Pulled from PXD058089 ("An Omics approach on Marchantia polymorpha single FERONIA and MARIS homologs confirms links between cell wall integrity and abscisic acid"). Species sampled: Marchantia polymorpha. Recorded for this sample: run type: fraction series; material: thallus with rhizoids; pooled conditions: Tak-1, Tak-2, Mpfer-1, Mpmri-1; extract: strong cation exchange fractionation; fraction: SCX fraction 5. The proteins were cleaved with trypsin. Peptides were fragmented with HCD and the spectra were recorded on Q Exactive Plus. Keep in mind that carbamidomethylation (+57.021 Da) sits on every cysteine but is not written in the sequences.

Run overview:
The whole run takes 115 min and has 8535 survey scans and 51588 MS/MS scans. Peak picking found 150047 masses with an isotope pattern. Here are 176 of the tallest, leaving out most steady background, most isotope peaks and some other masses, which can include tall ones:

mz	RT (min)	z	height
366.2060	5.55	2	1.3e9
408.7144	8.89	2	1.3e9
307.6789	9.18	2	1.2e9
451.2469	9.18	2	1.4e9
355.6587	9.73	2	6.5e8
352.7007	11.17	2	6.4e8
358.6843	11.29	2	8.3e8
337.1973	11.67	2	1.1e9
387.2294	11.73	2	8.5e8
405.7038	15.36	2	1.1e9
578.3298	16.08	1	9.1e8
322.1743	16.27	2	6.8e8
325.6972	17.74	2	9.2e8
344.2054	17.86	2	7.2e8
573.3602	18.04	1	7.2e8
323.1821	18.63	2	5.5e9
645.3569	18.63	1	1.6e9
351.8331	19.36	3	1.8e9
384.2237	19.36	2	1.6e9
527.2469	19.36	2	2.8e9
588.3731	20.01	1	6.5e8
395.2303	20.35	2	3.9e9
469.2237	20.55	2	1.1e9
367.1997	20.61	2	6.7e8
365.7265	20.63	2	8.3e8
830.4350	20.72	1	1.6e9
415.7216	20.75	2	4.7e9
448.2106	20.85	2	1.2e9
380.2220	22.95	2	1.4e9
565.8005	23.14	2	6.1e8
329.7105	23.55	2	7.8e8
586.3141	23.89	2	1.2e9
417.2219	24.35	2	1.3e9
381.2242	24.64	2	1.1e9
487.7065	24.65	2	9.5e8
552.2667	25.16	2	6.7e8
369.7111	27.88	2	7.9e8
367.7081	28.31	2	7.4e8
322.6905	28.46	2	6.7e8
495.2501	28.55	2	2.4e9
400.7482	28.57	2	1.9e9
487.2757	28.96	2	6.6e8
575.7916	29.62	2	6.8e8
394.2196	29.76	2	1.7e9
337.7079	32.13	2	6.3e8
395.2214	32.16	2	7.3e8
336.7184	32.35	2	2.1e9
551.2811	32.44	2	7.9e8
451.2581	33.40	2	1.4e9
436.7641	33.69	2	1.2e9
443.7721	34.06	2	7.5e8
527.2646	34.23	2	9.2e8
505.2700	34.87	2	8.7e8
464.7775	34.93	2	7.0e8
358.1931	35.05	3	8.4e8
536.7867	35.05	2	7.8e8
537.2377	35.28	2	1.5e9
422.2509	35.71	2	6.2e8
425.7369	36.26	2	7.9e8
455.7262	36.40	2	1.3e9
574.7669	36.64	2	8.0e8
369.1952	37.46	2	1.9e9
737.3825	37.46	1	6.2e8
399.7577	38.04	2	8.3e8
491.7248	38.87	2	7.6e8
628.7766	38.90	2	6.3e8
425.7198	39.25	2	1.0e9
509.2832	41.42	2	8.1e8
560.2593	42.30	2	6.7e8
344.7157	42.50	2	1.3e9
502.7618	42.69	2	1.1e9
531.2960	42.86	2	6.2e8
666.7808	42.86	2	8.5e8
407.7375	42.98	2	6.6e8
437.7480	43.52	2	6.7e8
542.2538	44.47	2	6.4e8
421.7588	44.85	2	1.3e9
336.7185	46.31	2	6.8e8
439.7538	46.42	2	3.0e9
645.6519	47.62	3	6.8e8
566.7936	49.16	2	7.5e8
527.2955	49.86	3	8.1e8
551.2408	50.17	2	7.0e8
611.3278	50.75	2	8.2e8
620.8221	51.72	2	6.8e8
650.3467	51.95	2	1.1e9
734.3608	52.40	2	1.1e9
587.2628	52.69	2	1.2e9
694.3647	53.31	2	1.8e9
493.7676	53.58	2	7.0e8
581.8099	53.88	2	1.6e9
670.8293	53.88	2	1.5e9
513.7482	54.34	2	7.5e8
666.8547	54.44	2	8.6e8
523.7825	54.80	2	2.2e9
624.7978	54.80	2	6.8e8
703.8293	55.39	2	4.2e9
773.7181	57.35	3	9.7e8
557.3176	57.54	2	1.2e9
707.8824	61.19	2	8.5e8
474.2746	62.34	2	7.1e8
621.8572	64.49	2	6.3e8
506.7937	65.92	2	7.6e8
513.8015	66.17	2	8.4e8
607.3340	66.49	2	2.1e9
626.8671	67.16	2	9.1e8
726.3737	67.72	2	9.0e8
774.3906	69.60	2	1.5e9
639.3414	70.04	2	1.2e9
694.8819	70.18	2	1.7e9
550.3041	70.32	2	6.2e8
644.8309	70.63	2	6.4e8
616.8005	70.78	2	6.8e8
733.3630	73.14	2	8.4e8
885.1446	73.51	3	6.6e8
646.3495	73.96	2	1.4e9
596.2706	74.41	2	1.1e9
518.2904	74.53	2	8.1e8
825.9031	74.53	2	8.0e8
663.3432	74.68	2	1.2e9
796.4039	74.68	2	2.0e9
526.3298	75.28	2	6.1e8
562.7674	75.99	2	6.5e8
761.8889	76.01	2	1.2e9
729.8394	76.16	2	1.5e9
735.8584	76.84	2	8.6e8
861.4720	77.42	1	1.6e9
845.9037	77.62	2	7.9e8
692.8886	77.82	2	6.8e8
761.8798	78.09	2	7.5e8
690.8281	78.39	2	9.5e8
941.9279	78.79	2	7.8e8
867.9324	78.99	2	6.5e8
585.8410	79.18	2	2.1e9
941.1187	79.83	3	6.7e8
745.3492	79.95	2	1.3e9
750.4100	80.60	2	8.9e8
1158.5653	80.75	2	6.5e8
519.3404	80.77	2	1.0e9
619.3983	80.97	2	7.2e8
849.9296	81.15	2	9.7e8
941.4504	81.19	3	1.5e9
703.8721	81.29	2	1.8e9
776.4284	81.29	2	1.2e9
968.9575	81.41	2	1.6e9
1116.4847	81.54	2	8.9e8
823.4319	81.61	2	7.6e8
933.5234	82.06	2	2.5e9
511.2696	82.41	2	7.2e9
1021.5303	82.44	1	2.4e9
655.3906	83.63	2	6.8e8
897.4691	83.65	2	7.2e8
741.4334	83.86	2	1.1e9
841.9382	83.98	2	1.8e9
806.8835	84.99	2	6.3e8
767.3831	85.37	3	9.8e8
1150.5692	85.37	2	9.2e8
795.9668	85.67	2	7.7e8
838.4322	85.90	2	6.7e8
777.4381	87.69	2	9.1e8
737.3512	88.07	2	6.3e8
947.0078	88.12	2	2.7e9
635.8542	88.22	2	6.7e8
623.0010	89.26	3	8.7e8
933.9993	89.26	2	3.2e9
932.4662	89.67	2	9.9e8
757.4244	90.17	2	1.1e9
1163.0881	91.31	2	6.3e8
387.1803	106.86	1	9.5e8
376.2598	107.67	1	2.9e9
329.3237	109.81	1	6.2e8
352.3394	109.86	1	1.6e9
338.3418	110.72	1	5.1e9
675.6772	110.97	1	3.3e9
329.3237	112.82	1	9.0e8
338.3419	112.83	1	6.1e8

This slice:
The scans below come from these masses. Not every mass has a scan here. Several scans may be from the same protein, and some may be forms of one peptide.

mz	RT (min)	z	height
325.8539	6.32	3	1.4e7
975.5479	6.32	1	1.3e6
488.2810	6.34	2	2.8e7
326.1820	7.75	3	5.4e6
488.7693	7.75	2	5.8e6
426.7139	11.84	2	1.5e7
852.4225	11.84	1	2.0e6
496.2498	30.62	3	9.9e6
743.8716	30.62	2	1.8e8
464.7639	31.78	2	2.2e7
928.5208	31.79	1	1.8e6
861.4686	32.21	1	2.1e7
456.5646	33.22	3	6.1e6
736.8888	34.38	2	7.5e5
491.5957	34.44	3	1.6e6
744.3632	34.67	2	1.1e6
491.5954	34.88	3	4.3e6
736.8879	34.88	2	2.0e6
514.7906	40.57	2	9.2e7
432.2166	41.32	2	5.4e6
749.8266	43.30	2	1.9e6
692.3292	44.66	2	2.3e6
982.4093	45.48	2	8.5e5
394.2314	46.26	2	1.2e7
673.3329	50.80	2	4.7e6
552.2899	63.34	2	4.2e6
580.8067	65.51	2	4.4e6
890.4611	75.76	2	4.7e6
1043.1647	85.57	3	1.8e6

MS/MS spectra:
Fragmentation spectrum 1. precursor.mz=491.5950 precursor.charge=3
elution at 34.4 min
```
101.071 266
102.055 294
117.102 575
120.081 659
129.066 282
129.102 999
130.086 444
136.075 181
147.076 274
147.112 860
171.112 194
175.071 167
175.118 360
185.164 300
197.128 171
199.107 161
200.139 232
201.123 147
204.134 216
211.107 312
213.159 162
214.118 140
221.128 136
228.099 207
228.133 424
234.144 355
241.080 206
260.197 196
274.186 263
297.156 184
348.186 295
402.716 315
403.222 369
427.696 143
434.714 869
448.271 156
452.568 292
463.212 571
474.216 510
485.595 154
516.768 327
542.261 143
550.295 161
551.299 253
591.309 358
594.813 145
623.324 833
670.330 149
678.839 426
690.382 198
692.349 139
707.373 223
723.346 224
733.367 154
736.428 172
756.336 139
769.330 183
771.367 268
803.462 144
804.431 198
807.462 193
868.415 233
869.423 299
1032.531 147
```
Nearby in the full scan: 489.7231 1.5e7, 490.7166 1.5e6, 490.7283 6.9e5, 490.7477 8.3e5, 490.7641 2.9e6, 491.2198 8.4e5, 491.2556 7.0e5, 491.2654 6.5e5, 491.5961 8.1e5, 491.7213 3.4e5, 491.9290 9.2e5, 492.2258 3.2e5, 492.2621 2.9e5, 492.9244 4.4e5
Identified fragments: y1 +K 147.11, y2 +G 204.13, y4 +GS 348.19, y5 +N[Deamidated] 463.21, y6 +K 591.31, y7 +V 690.38, y8 +L 803.46, y10 +ND 1032.53, y10++ 516.77, y12++ +GV 594.81, y13++ +G 623.32, b2 +VQ 228.13, y1-H2O 129.10, y1-NH3 130.09, y14-NH3++ 678.84, b2-NH3 211.11, a2 200.14, prec-H2O+++ 485.60, internal GGV 214.12, imm Q 101.07
Candidates, best first:
1) VQGGVNDLVKN[Deamidated]GSGK (0.99)

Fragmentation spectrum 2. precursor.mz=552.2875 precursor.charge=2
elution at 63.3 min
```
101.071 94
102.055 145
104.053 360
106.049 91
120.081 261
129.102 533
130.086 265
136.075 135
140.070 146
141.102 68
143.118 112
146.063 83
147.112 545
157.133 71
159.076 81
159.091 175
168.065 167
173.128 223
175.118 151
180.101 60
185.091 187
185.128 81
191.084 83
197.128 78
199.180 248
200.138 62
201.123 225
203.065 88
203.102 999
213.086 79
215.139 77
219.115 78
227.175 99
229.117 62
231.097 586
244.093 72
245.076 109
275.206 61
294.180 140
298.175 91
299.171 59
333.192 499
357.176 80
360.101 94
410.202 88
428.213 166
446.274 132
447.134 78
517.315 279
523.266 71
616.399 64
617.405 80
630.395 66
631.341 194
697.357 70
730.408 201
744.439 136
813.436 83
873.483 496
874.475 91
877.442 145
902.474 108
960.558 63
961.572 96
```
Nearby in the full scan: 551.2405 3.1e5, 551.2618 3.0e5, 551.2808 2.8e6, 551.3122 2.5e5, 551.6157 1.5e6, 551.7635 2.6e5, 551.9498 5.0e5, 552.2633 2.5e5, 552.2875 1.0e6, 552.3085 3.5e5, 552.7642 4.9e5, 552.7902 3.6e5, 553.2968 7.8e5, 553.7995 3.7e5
Identified fragments: y1 +K 147.11, y2 +W 333.19, y3 +I 446.27, y4 +A 517.32, y5 +I 630.40, y6 +N 744.44, y7 +E 873.48, b2 +TE 231.10, y1-H2O 129.10, y1-NH3 130.09, b2-H2O 213.09, a2 203.10, internal NIA 299.17, internal ENI 357.18, internal ENIA 428.21, imm E 102.06, imm W 159.09
Candidates, best first:
1) TEENIAIWK (0.90)

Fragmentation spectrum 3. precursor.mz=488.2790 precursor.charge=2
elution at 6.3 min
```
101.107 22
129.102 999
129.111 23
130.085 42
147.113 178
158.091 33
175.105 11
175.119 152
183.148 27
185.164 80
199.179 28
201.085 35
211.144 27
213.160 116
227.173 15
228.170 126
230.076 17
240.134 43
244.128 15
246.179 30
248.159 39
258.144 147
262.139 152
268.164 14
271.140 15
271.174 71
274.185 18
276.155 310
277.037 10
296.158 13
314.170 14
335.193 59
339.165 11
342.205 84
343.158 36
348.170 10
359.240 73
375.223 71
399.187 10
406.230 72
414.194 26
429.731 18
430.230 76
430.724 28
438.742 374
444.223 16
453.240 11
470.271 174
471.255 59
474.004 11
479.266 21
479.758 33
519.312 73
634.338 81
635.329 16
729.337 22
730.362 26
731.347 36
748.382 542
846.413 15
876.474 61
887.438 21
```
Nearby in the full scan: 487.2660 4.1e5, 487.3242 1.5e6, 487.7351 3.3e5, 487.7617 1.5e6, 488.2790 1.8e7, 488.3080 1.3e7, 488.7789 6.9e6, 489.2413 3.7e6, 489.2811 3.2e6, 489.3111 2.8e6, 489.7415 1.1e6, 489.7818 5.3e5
Identified fragments: y1 +K 147.11, y2 +T 248.16, y3 +S 335.19, y4 +A 406.23, y5 +I 519.31, y6 +D 634.34, y7 +N 748.38, y8 +K 876.47, y8++ 438.74, b2 +VK 228.17, y1-H2O 129.10, y1-NH3 130.09, y8-NH3++ 430.23, b2-NH3 211.14, prec-H2O++ 479.27, prec-NH3++ 479.76, internal NDI 343.16, internal NDIA 414.19, internal KNDI 471.26, imm K 101.11
Candidates, best first:
1) VKNDIASTK (0.99)

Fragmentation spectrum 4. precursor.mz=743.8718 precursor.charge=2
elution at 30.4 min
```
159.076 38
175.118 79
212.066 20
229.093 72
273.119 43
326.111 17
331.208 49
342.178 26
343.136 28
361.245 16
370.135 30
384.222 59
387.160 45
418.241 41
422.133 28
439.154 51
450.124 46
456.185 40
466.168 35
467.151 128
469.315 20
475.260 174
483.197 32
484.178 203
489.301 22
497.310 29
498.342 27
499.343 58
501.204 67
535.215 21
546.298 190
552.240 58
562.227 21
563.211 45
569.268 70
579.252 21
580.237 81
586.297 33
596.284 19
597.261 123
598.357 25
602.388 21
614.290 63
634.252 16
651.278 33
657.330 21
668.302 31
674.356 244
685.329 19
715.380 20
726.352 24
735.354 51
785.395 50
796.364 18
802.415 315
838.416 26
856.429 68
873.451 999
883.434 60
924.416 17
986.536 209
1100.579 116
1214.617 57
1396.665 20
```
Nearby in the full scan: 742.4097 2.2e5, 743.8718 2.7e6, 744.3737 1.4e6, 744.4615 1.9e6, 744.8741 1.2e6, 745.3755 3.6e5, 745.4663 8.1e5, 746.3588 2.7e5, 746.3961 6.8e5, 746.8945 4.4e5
Identified fragments: y1 +R 175.12, y3 +GV 331.21, y4 +S 418.24, y5 +G 475.26, y6 +A 546.30, y7 +Q 674.36, y8 +Q 802.42, y9 +A 873.45, y10 +I 986.54, y11 +N 1100.58, y12 +N 1214.62, b2 +TG 159.08, b3 +N 273.12, b4 +N 387.16, b5 +N 501.20, b6 +I 614.29, b7 +A 685.33, y7-NH3 657.33, y8-NH3 785.40, y9-NH3 856.43, b4-NH3 370.14, b5-H2O 483.20, b5-NH3 484.18, b6-NH3 597.26, b7-NH3 668.30, b8-NH3 796.36, b9-NH3 924.42, a6 586.30, prec-NH3++ 735.35, internal NN 229.09, internal NNI 342.18, internal NNN 343.14
Candidates, best first:
1) TGNNNIAQQAGSGVR (0.99)

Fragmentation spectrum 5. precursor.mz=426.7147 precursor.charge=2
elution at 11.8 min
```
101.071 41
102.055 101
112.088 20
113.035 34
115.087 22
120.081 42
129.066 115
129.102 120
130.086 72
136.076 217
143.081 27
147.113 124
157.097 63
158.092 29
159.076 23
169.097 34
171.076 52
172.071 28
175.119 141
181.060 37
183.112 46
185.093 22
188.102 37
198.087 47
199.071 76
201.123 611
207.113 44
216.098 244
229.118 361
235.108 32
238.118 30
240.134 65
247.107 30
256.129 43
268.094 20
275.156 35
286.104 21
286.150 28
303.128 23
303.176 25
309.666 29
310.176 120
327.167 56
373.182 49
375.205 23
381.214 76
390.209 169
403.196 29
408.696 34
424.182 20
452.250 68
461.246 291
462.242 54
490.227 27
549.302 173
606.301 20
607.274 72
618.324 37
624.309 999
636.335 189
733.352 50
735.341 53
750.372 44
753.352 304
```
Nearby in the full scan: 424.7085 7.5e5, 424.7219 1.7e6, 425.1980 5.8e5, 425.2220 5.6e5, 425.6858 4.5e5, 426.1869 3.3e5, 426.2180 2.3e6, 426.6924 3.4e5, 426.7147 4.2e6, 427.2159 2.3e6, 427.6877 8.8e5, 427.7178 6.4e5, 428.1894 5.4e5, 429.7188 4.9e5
Identified fragments: y1 +K 147.11, y2 +Y 310.18, y3 +A 381.21, y4 +A 452.25, y5 +P 549.30, y5++ 275.16, y6 +S 636.34, y7 +N 750.37, b2 +TN 216.10, b3 +S 303.13, y1-H2O 129.10, y1-NH3 130.09, y6-H2O 618.32, y6-H2O++ 309.67, y7-NH3 733.35, b2-H2O 198.09, b2-NH3 199.07, b3-NH3 286.10, a2 188.10, internal SPA-H2O 238.12, internal PAA 240.13, internal SPA 256.13, internal SPAA 327.17, internal PAAY 403.20, imm Y 136.08
Candidates, best first:
1) TNSPAAYK picked at isotope +1 (0.90)

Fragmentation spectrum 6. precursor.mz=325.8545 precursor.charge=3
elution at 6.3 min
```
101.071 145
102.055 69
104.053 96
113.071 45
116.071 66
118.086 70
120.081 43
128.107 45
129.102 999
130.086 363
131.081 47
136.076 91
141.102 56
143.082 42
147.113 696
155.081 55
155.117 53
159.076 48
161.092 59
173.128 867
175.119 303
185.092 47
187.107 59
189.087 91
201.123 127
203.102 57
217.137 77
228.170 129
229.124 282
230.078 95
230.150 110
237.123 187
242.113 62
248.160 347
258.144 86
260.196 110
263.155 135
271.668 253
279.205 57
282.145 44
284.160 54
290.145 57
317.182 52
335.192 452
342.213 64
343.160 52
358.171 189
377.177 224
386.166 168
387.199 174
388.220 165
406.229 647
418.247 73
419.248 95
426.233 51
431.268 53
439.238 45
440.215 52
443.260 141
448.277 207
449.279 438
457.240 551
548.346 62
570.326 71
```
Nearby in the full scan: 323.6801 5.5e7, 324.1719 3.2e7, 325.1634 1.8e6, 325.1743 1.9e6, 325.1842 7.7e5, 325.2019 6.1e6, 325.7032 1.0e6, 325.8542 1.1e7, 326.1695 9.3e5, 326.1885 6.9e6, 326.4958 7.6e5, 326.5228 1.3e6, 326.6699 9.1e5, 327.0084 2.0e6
Same neutral mass as scan 3, in a different charge state and at about the same time. Recurring here: that scan's b2, y1, y2, y3 and y4.
Identified fragments: y1 +K 147.11, y2 +T 248.16, y3 +S 335.19, y4 +A 406.23, b2 +VK 228.17, b3 +N 342.21, b4 +D 457.24, b4++ 229.12, b5 +I 570.33, y1-H2O 129.10, y1-NH3 130.09, y2-H2O 230.15, y2-NH3++ 116.07, y3-H2O 317.18, y4-H2O 388.22, b4-NH3 440.22, internal NDI 343.16, internal KND 358.17
Candidates, best first:
1) VKNDIASTK (0.99)

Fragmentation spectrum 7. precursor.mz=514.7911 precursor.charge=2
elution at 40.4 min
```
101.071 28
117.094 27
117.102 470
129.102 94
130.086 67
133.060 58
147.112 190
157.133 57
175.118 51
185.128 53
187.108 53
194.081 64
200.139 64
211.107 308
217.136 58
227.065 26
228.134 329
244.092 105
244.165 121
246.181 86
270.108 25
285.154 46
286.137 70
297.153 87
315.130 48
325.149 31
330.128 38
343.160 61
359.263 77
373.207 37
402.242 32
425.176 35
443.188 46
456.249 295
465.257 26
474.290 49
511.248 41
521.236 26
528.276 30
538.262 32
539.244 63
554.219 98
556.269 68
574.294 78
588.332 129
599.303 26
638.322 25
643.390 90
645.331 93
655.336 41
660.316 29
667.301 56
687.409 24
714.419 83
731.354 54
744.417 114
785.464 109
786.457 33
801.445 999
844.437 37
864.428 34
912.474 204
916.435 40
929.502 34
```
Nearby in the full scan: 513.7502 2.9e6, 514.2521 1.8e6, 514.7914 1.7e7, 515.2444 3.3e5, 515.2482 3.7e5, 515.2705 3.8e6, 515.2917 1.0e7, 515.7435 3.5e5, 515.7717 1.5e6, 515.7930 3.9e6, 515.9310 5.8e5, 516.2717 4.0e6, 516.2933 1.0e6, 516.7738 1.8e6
Relative to scan 1, this peptide measures about 444.20 Da lighter. Recurring here: that scan's b2 and y1. Moved by the same mass: scan 1's y7 to 246.18 (y2 here), y8 to 359.26 (y3 here), y10 to 588.33 (y5 here).
Identified fragments: y1 +K 147.11, y2 +V 246.18, y3 +L 359.26, y4 +D 474.29, y5 +N 588.33, y6 +V 687.41, y7 +G 744.42, y8 +G 801.45, y9 +Q 929.50, y9++ 465.26, b2 +VQ 228.13, b3 +G 285.15, y1-H2O 129.10, y1-NH3 130.09, y9-NH3 912.47, y9-H2O++ 456.25, b2-NH3 211.11, b4-NH3 325.15, b6-NH3 538.26, a2 200.14, internal NDL 343.16, imm Q 101.07
Candidates, best first:
1) VQGGVNDLVK (0.99)
Probably co-isolated: LGDVAGDINR, 2+, precursor 515.27. Ions: y1 175.12, b3 286.14, y3 402.24, y5 574.29, y6 645.33

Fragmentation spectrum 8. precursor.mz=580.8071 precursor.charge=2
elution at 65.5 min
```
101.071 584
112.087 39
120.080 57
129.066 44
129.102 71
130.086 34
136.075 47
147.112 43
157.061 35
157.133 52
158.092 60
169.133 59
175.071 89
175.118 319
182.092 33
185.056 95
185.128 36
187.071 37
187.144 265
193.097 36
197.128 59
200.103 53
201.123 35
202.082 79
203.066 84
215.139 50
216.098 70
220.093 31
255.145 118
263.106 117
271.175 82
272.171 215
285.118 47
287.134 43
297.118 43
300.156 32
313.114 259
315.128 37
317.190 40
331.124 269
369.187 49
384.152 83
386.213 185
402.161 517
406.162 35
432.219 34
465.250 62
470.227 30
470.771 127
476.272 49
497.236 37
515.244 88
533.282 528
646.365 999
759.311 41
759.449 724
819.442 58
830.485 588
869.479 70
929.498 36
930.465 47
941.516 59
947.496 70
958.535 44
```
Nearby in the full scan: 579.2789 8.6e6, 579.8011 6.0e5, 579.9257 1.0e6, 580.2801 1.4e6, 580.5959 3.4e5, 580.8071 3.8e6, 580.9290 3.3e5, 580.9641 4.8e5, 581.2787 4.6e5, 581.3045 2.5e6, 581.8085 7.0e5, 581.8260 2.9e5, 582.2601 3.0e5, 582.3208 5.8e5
Identified fragments: y1 +R 175.12, y2 +P 272.17, y3 +N 386.21, y4 +F 533.28, y5 +L 646.37, y6 +I 759.45, y7 +A 830.49, y8 +Q 958.54, b2 +DS 203.07, b3 +Q 331.12, b4 +A 402.16, b5 +I 515.24, y1-NH3 158.09, y2-NH3 255.15, y3-NH3 369.19, y8-NH3 941.52, b2-H2O 185.06, b3-H2O 313.11, b4-H2O 384.15, b5-H2O 497.24, a2 175.07, internal AI-CO 157.13, internal AI 185.13, internal QA 200.10, internal SQ 216.10, internal SQA 287.13, imm Q 101.07, imm R-NH3 112.09, imm F 120.08
Candidates, best first:
1) DSQAILFNPR (0.99)

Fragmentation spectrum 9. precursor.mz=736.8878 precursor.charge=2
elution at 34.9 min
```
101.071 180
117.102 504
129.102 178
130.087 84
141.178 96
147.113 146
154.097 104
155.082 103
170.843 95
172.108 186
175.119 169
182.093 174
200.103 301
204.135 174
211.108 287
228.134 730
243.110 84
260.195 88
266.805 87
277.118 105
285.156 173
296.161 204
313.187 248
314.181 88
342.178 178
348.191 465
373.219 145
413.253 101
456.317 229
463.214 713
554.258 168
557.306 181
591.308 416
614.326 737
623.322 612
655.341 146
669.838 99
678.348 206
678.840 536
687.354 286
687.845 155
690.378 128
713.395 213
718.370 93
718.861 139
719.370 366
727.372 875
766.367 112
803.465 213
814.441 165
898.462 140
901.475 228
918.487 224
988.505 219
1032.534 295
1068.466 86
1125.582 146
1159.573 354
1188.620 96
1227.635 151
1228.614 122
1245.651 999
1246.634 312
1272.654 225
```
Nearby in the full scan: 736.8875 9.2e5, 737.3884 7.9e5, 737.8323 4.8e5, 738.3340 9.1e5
Same neutral mass as scan 1, in a different charge state and at about the same time. Recurring here: scan 1's y2, y4, y5, y6, y7, y8, y10 and y13++.
Identified fragments: y1 +K 147.11, y2 +G 204.14, y4 +GS 348.19, y5 +N[Deamidated] 463.21, y6 +K 591.31, y7 +V 690.38, y8 +L 803.47, y9 +D 918.49, y10 +N 1032.53, y12 +GV 1188.62, y13 +G 1245.65, y13++ 623.32, y14++ +Q 687.35, b2 +VQ 228.13, b3 +G 285.16, b4 +G 342.18, b11 1125.58, y1-H2O 129.10, y1-NH3 130.09, y9-NH3 901.48, y11-H2O++ 557.31, y13-H2O 1227.64, y13-NH3 1228.61, y13-H2O++ 614.33, y14-H2O++ 678.35, y14-NH3++ 678.84, b2-NH3 211.11, b8-NH3 766.37, a4 314.18, internal QGG 243.11, imm Q 101.07
Candidates, best first:
1) VQGGVNDLVKN[Deamidated]GSGK (0.99)

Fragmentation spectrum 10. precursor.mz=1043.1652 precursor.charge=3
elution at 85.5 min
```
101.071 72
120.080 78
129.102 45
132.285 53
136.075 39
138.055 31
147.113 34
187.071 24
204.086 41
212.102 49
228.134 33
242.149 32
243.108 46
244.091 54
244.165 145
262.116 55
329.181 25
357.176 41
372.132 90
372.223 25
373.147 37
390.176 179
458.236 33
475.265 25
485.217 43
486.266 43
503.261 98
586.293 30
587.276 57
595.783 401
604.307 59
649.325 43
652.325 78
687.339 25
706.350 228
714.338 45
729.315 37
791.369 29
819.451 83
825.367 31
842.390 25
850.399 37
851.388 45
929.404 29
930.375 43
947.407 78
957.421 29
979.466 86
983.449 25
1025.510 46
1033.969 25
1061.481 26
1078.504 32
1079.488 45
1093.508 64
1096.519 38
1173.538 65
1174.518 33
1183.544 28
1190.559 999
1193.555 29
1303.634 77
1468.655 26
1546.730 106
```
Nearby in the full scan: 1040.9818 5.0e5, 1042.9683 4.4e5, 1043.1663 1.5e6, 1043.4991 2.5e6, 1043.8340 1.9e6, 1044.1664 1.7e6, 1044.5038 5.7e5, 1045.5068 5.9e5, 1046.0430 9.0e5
Identified fragments: y1 +K 147.11, y2 +P 244.17, y3 +Q 372.22, y4 +N 486.27, y5 +Y 649.33, y6 +G 706.35, y8 +CI 979.47, y9 +N 1093.51, y10 +P 1190.56, y10++ 595.78, y11 +I 1303.63, y11++ 652.33, y14 +GGE 1546.73, b2 +FN 262.12, b3 +Q 390.18, b4 +L 503.26, b5 +T 604.31, b8 +TYD 983.45, b9 +L 1096.52, b13 1468.66, y1-H2O 129.10, y10-NH3 1173.54, b3-NH3 373.15, b5-H2O 586.29, b5-NH3 587.28, b6-H2O 687.34, b7-H2O 850.40, b7-NH3 851.39, a4 475.27, internal GE 187.07, internal PN 212.10, internal NL 228.13, internal QL 242.15, internal NQ 243.11, internal GGE 244.09, internal LGGE 357.18, internal PNC 372.13, internal IPNC 485.22, imm Q 101.07, imm F 120.08, imm Y 136.08
Candidates, best first:
1) FNQLTTYDLSGNNLGGEIPNCIGYNQPK (0.99)

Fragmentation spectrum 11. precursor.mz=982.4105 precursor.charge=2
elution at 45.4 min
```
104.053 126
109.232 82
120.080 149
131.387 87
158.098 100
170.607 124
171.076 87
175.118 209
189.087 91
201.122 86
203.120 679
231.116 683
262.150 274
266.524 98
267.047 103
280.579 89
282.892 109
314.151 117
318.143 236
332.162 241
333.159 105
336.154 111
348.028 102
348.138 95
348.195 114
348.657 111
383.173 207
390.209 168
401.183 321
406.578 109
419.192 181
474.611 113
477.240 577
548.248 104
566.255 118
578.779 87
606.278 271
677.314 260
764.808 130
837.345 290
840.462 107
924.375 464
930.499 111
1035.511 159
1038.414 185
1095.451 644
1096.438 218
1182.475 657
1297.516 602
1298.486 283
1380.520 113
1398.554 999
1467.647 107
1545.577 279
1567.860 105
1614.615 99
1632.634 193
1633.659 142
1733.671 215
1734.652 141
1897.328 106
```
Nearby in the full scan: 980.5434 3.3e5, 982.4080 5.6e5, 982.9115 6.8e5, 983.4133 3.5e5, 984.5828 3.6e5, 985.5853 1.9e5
Identified fragments: y1 +R 175.12, y2 +S 262.15, y3 +Q 390.21, y4 +S 477.24, y5 +E 606.28, y6 +A 677.31, y7 +C 837.35, y8 +S 924.38, y9 +N 1038.41, y10 +G 1095.45, y11 +S 1182.48, y12 +D 1297.52, y13 +T 1398.55, y15 +SF 1632.63, y16 +T 1733.67, b2 +MV 231.12, b3 +T 332.16, b4 +S 419.19, b5 +F 566.26, y13-H2O 1380.52, y14-NH3++ 764.81, y15-H2O 1614.62, b3-H2O 314.15, b4-H2O 401.18, b5-H2O 548.25, a2 203.12, internal TS-H2O 171.08, internal TS 189.09, internal VT 201.12, internal TSF-H2O 318.14, internal TSF 336.15, imm M 104.05, imm F 120.08
Candidates, best first:
1) MVTSFTDSGNSCAESQSR (0.99)

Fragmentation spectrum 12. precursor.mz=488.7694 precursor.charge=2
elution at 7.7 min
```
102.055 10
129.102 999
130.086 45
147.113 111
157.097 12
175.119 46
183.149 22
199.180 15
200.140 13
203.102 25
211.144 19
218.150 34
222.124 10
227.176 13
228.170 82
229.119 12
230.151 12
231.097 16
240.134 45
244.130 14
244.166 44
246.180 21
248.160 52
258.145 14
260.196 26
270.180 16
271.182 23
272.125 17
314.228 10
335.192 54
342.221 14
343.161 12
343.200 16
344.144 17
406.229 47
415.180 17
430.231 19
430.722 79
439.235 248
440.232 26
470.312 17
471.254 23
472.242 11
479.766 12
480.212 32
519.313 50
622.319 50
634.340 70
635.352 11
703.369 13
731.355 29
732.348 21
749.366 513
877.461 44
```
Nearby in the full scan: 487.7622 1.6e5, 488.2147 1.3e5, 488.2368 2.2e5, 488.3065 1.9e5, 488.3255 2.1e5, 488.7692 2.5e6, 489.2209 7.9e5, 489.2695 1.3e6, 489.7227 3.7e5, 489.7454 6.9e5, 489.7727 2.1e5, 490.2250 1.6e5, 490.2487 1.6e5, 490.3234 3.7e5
Relative to scan 3, this peptide measures about 0.98 Da heavier. Shared peaks include that scan's b2, y1, y2, y3, y4, y5 and y6. Moved by the same mass, divided by the ion's charge: that scan's y7 to 749.37, y8 to 877.46, y8++ to 439.24.
Identified fragments: y1 +K 147.11, y2 +T 248.16, y3 +S 335.19, y4 +A 406.23, y5 +I 519.31, y6 +D 634.34, y7 +N[Deamidated] 749.37, y8 +K 877.46, y8++ 439.24, b2 +VK 228.17, b3 +N[Deamidated] 343.20, y1-H2O 129.10, y1-NH3 130.09, y2-H2O 230.15, y7-H2O 731.36, y8-H2O++ 430.23, y8-NH3++ 430.72, b2-NH3 211.14, prec-H2O++ 479.77, internal DI 229.12, internal KN[Deamidated] 244.13, internal N[Deamidated]DI 344.14, internal N[Deamidated]DIA 415.18, internal KN[Deamidated]DI 472.24
Candidates, best first:
1) VKN[Deamidated]DIASTK (0.99)

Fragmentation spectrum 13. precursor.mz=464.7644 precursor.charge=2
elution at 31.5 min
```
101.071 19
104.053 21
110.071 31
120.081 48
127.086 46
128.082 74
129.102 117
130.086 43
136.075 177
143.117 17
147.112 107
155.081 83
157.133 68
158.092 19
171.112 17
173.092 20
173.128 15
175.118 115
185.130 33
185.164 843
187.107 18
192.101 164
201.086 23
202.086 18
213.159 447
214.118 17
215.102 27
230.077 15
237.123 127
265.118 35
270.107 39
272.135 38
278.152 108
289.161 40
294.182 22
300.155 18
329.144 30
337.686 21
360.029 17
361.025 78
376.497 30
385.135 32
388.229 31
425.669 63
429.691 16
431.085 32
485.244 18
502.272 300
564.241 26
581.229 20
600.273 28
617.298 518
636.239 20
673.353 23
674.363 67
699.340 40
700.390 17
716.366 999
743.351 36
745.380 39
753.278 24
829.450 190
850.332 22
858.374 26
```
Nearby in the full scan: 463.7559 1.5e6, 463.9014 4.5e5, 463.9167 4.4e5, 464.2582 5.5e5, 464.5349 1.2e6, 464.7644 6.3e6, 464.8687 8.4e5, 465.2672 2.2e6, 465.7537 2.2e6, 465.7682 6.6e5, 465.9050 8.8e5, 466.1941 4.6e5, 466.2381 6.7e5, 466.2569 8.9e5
Identified fragments: y1 +R 175.12, y2 +N 289.16, y3 +V 388.23, y4 +N 502.27, y5 +D 617.30, y6 +V 716.37, y7 +L 829.45, b2 +VL 213.16, y1-NH3 158.09, y2-NH3 272.14, y4-NH3 485.24, y5-NH3 600.27, y6-NH3 699.34, a2 185.16, internal VD-CO 187.11, internal NV 214.12, internal VD 215.10, internal DN 230.08, internal VDN 329.14
Candidates, best first:
1) VLVDNVNR (0.99)

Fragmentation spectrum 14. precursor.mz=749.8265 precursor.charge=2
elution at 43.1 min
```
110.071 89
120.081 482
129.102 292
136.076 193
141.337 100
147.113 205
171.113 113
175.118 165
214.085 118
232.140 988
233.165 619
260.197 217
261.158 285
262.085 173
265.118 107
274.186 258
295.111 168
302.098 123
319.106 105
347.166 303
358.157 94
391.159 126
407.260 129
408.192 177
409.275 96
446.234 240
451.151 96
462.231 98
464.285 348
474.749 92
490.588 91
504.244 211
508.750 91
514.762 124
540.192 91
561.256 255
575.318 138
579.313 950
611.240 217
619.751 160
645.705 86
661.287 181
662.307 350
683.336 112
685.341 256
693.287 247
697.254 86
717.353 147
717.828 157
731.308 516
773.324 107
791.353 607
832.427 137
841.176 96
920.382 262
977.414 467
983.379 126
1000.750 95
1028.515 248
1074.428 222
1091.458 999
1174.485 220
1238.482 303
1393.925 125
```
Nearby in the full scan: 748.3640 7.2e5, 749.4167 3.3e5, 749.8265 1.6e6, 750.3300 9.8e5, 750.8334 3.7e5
Identified fragments: y1 +R 175.12, y2 +G 232.14, y3 +D 347.17, y4 +V 446.23, y5 +D 561.26, y6 +T 662.31, y7 +E 791.35, y8 +E 920.38, y9 +G 977.41, y10 +N 1091.46, y11 +M[Oxidation] 1238.48, y11++ 619.75, y12++ +F 693.29, b2 +IF 261.16, b3 +M[Oxidation] 408.19, y10-NH3 1074.43, y11-NH3++ 611.24, y12-CH4SO++ 661.29, a2 233.17, prec-CH4SO++ 717.83, internal M[Oxidation]N 262.09, internal FM[Oxidation] 295.11, internal M[Oxidation]NG 319.11, imm F 120.08
Candidates, best first:
1) IFM[Oxidation]NGEETDVDGR (0.99)

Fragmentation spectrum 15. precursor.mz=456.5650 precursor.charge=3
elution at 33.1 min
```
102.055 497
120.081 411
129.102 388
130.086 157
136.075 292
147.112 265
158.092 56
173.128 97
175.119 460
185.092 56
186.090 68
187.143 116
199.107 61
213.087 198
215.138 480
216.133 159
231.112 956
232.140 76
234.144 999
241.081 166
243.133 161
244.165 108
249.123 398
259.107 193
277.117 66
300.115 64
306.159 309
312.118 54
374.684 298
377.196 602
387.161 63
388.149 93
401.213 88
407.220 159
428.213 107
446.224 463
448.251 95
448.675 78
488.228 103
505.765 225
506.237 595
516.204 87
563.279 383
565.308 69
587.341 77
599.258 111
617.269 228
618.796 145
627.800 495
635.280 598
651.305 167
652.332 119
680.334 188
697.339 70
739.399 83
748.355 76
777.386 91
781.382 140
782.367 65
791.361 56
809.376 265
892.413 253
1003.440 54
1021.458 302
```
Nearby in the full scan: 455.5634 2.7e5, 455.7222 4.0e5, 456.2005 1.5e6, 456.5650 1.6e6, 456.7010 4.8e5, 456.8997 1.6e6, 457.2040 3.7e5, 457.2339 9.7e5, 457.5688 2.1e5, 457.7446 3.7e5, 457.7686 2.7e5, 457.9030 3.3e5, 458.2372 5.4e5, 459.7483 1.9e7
Identified fragments: y1 +K 147.11, y2 +S 234.14, y4 +PD 446.22, y7 +PPV 739.40, y8++ +R 448.25, y9++ +D 505.77, y10++ +D 563.28, y11++ +E 627.80, b2 +IE 243.13, y1-H2O 129.10, y1-NH3 130.09, y2-H2O 216.13, y4-H2O 428.21, y11-H2O++ 618.80, a2 215.14, internal DDR 387.16, internal EDDR 516.20, imm E 102.06
Candidates, best first:
1) IEDDRPPVPDSK (0.99)

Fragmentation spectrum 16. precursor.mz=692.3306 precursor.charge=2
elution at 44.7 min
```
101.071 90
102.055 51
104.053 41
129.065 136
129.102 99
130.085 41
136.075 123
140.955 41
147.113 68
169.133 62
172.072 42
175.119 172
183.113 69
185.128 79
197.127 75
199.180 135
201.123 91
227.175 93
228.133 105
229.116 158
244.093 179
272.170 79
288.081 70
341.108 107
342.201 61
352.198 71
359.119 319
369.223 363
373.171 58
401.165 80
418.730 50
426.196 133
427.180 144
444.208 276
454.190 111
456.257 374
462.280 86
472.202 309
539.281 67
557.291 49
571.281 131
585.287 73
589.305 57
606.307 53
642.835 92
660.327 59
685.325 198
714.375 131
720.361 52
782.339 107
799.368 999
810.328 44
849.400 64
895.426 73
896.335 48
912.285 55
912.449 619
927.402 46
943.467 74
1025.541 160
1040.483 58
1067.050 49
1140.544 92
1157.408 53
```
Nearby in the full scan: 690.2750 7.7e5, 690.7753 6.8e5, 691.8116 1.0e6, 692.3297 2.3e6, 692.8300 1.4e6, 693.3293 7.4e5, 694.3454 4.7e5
Identified fragments: y1 +R 175.12, y2 +P 272.17, y3 +P 369.22, y4 +S 456.26, y5 +D 571.28, y6 +N 685.33, y7 +N 799.37, y8 +I 912.45, y9 +L 1025.54, b2 +AG 129.07, b3 +D 244.09, b4 +D 359.12, b5 +L 472.20, b6 +I 585.29, y3-NH3 352.20, y7-NH3 782.34, y8-NH3 895.43, b4-H2O 341.11, b5-H2O 454.19, a2 101.07, a5 444.21, a6 557.29, internal LI-CO 199.18, internal DL-CO 201.12, internal LI 227.18, internal IN 228.13, internal DL 229.12, internal GDD 288.08, internal DLI 342.20, internal GDDL 401.17
Candidates, best first:
1) AGDDLINNDSPPR (0.99)

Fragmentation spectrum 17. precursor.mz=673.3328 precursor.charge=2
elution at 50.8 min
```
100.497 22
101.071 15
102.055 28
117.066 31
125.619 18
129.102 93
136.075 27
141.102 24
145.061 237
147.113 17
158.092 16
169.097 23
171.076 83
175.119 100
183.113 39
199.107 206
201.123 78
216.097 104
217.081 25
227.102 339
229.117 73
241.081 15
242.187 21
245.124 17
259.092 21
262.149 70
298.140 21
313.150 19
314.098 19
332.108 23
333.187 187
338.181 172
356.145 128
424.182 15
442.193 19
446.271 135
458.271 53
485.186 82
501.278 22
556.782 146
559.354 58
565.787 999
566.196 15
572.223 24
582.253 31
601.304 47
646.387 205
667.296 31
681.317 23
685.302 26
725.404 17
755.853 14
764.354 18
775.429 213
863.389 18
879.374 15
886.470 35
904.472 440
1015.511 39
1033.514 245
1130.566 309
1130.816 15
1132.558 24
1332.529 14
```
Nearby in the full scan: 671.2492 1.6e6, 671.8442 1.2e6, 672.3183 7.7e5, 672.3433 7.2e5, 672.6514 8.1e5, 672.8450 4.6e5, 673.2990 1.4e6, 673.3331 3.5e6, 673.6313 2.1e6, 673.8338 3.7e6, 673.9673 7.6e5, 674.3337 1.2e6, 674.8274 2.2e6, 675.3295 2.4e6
Identified fragments: y1 +R 175.12, y2 +S 262.15, y3 +A 333.19, y4 +I 446.27, y5 +L 559.35, y6 +S 646.39, y7 +E 775.43, y8 +E 904.47, y9 +E 1033.51, y10 +P 1130.57, y10++ 565.79, y11++ +A 601.30, b2 +SG 145.06, b3 +A 216.10, b4 +P 313.15, b5 +E 442.19, y1-NH3 158.09, y2-NH3 245.12, y9-H2O 1015.51, y10-H2O++ 556.78, b5-H2O 424.18, a2 117.07, internal AP-CO 141.10, internal AP 169.10, internal SL-H2O 183.11, internal PE-CO 199.11, internal SL 201.12, internal ES 217.08, internal PE 227.10, internal EE-H2O 241.08, internal EE 259.09, internal APE 298.14, internal PEE 356.15, internal PEEE 485.19, internal PEEES 572.22, internal PEEESL 685.30, imm E 102.06
Candidates, best first:
1) SGAPEEESLIASR (0.99)

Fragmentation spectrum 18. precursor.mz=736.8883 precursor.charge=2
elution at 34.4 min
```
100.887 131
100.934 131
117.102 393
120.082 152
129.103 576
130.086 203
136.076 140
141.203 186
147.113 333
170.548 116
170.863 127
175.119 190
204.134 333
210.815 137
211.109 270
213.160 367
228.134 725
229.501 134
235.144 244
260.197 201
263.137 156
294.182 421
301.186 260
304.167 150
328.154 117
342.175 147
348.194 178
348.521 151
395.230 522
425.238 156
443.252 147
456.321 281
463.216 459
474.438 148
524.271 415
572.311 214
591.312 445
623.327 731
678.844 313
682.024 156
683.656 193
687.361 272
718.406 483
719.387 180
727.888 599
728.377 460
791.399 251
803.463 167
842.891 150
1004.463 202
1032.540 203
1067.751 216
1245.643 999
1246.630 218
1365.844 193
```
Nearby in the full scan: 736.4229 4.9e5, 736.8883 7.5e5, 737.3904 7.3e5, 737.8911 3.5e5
Same precursor as scan 9. Recurring here: scan 9's y2, y5, y6, y8, y10, y13, y13++ and y14++.
Identified fragments: y1 +K 147.11, y2 +G 204.13, y5 +N[Deamidated]GS 463.22, y6 +K 591.31, y8 +LV 803.46, y10 +ND 1032.54, y13 +GGV 1245.64, y13++ 623.33, y14++ +Q 687.36, b2 +VQ 228.13, b4 +GG 342.18, y1-H2O 129.10, y1-NH3 130.09, y14-NH3++ 678.84, b2-NH3 211.11, prec-H2O++ 727.89, prec-NH3++ 728.38, internal LV 213.16
Candidates, best first:
1) VQGGVNDLVKN[Deamidated]GSGK (0.98)

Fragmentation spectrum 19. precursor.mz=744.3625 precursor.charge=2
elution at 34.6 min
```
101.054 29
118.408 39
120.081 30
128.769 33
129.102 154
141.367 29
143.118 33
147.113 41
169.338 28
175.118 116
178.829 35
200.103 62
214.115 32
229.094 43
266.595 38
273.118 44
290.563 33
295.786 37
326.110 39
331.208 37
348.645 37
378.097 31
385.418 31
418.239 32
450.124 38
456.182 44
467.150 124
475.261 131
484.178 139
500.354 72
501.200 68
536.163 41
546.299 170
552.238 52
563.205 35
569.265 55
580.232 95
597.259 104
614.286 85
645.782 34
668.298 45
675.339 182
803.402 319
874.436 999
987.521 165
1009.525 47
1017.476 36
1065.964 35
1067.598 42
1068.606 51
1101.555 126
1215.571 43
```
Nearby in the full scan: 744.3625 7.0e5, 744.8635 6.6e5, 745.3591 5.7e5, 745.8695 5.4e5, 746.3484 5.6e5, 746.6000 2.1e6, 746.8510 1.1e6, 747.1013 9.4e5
Relative to scan 4, this peptide measures about 0.98 Da heavier. The peaks in common include scan 4's b3, b5, b6, y1, y3, y4, y5 and y6. Moved by the same mass: scan 4's y7 to 675.34, y8 to 803.40, y9 to 874.44, y10 to 987.52, y11 to 1101.56.
Identified fragments: y1 +R 175.12, y3 +GV 331.21, y4 +S 418.24, y5 +G 475.26, y6 +A 546.30, y7 +Q[Deamidated] 675.34, y8 +Q 803.40, y9 +A 874.44, y10 +I 987.52, y11 +N 1101.56, b3 +TGN 273.12, b5 +NN 501.20, b6 +I 614.29, b5-NH3 484.18, b6-NH3 597.26, b7-NH3 668.30, internal AQ 200.10, internal NN 229.09
Candidates, best first:
1) TGNNNIAQQ[Deamidated]AGSGVR (0.95)

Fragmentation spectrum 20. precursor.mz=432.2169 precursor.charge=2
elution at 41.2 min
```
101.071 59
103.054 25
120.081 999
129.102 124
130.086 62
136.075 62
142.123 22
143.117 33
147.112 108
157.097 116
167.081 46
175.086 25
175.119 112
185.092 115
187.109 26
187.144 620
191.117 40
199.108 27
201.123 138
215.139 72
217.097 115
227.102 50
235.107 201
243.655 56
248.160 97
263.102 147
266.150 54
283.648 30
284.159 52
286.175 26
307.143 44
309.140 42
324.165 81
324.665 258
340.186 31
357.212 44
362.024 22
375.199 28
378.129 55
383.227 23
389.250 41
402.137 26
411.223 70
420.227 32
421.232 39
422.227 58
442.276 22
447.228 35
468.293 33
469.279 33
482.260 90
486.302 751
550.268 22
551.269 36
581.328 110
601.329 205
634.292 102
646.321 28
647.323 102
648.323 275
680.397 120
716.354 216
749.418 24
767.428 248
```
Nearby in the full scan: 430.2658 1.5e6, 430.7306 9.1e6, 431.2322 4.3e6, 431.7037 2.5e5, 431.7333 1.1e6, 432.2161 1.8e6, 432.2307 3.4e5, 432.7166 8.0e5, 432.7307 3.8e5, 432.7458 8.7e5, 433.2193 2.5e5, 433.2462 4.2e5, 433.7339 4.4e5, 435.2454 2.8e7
Identified fragments: y1 +R 175.12, y3 +TL 389.25, y4 +P 486.30, y4++ 243.66, y5 +D 601.33, y6 +D 716.35, b2 +FD 263.10, b3 +D 378.13, y4-H2O 468.29, y4-NH3 469.28, a2 235.11, internal TL-CO 187.14, internal PT 199.11, internal TL 215.14, imm F 120.08
Candidates, best first:
1) FDDPTLR (0.99)

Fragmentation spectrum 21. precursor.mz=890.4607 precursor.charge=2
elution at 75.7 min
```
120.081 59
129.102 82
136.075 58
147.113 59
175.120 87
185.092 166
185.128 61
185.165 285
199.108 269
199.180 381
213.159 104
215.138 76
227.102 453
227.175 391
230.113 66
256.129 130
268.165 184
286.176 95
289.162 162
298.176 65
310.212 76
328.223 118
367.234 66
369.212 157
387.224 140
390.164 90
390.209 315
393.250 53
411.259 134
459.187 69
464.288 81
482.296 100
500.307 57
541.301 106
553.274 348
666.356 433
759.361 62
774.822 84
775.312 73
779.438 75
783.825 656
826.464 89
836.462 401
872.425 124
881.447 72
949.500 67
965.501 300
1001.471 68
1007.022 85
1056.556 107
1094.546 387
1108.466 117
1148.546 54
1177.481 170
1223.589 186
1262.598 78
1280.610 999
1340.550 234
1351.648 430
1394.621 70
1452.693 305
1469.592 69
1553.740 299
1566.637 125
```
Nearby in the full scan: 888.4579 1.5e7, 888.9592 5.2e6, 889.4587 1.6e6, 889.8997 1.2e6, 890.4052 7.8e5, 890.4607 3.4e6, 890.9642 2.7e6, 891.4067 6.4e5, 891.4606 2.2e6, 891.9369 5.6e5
Identified fragments: y1 +R 175.12, y3 +GG 289.16, y4 +T 390.21, y5 +Y 553.27, y6 +L 666.36, y7 +I 779.44, y8 +G 836.46, y9 +E 965.50, y10 +E 1094.55, y11 +E 1223.59, y12 +G 1280.61, y13 +A 1351.65, y14 +T 1452.69, y15 +T 1553.74, b2 +IL 227.18, b3 +T 328.22, b5 +TA 500.31, b10 1001.47, y12-H2O 1262.60, b3-H2O 310.21, b4-H2O 411.26, b5-H2O 482.30, a2 199.18, prec-H2O++ 881.45, internal LT 215.14, internal TAG 230.11, internal LTTA 387.22, imm Y 136.08
Candidates, best first:
1) ILTTAGEEEGILYTGGR (0.99)

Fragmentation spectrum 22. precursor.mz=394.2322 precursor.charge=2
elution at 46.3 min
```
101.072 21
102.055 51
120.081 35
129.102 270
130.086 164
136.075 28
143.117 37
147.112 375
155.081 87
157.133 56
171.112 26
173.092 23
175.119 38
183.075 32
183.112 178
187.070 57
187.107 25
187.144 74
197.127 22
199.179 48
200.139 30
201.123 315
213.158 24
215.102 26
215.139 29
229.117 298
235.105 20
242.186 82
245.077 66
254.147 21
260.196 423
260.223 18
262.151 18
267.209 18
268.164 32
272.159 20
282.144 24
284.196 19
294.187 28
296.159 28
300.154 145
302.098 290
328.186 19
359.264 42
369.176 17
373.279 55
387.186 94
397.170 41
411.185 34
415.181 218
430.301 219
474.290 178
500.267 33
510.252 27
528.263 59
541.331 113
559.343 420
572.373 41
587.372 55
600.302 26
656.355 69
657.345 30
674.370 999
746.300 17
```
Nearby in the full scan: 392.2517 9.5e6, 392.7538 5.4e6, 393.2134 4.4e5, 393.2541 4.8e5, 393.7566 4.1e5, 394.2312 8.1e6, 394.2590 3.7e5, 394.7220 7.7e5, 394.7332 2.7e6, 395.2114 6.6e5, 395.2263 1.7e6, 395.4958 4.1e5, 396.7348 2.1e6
Identified fragments: y1 +K 147.11, y2 +L 260.20, y3 +L 373.28, y4 +G 430.30, y5 +E 559.34, y6 +D 674.37, b2 +LD 229.12, b4 +EG 415.18, b5 +L 528.26, y1-H2O 129.10, y1-NH3 130.09, y2-H2O 242.19, y5-H2O 541.33, y6-H2O 656.36, y6-NH3 657.35, b4-H2O 397.17, b5-H2O 510.25, a2 201.12, a4 387.19, a5 500.27, internal GL-CO 143.12, internal GL 171.11, internal EG 187.07, internal DE 245.08, internal EGL-H2O 282.14, internal GLL 284.20, internal EGL 300.15, internal DEG 302.10, imm E 102.06
Candidates, best first:
1) LDEGLLK (0.70)
2) LDAEVLK (0.25)
More than one sequence is compatible with the scan.

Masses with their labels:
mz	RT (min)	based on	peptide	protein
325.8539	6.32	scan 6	VKNDIASTK	Uncharacterized protein (A0AAF6BAA6)
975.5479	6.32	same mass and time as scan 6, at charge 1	VKNDIASTK	Uncharacterized protein (A0AAF6BAA6)
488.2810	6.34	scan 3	VKNDIASTK	Uncharacterized protein (A0AAF6BAA6)
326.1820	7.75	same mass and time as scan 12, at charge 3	VKN[Deamidated]DIASTK	Uncharacterized protein (A0AAF6BAA6)
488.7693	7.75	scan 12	VKN[Deamidated]DIASTK	Uncharacterized protein (A0AAF6BAA6)
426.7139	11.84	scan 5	TNSPAAYK picked at isotope +1	-
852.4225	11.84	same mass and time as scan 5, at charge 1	TNSPAAYK picked at isotope +1	-
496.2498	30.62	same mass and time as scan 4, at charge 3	TGNNNIAQQAGSGVR	Uncharacterized protein (A0AAF6BAA6)
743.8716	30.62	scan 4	TGNNNIAQQAGSGVR	Uncharacterized protein (A0AAF6BAA6)
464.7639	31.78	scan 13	VLVDNVNR	Uncharacterized protein (A0A176VIP1)
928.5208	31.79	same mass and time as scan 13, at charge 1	VLVDNVNR	Uncharacterized protein (A0A176VIP1)
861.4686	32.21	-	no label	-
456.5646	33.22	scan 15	IEDDRPPVPDSK	Phytase-like domain-containing protein (A0A176WNN9)
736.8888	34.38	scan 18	VQGGVNDLVKN[Deamidated]GSGK	Uncharacterized protein (A0AAF6BAA6)
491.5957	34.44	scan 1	VQGGVNDLVKN[Deamidated]GSGK	Uncharacterized protein (A0AAF6BAA6)
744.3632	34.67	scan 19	TGNNNIAQQ[Deamidated]AGSGVR	Uncharacterized protein (A0AAF6BAA6)
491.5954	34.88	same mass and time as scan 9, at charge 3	VQGGVNDLVKN[Deamidated]GSGK	Uncharacterized protein (A0AAF6BAA6)
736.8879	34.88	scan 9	VQGGVNDLVKN[Deamidated]GSGK	Uncharacterized protein (A0AAF6BAA6)
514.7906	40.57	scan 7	VQGGVNDLVK	Uncharacterized protein (A0AAF6BAA6)
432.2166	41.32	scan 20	FDDPTLR	Phytase-like domain-containing protein (A0A176WNN9)
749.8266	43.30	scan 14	IFM[Oxidation]NGEETDVDGR	Phytase-like domain-containing protein (A0A176WNN9)
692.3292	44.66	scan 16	AGDDLINNDSPPR	Uncharacterized protein (A0AAF6BAA6)
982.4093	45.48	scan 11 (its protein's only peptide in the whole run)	MVTSFTDSGNSCAESQSR	Uncharacterized protein (A0A176VS75) (rests on one peptide)
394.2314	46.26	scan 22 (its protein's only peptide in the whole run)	LDEGLLK (uncertain)	Nucleotide exchange factor Fes1 domain-containing protein (A0AAF6BED4), if the peptide is right (rests on one peptide)
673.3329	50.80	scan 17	SGAPEEESLIASR	Calmodulin-lysine N-methyltransferase (A0A176WU23)
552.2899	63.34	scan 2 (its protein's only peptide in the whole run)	TEENIAIWK	Uncharacterized protein (A0A176VX24) (rests on one peptide)
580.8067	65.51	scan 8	DSQAILFNPR	Calmodulin-lysine N-methyltransferase (A0A176WU23)
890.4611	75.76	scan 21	ILTTAGEEEGILYTGGR	Uncharacterized protein (A0A176VIP1)
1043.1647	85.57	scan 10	FNQLTTYDLSGNNLGGEIPNCIGYNQPK	Leucine-rich repeat-containing N-terminal plant-type domain-containing protein (A0A176WEU5)

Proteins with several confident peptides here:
- Scans 1, 3, 4, 6, 7, 9, 12, 16, 18 and 19: 5 peptides of Uncharacterized protein (Mp_4g15750, A0AAF6BAA6). These scans cover residues 103-115, 124-138 and 185-208 of its 253 residues.
- Scans 8 and 17: 2 peptides of Calmodulin-lysine N-methyltransferase (AXG93_838s1010, A0A176WU23). These scans cover residues 227-239 and 413-422 of its 487 residues.
- Scans 13 and 21: 2 peptides of Uncharacterized protein (AXG93_1748s1240, A0A176VIP1). These scans cover residues 24-31 and 73-89 of its 198 residues.
- Scans 14, 15 and 20: 3 peptides of Phytase-like domain-containing protein (AXG93_3472s1090, A0A176WNN9). These scans cover residues 52-63, 217-229 and 408-414 of its 545 residues.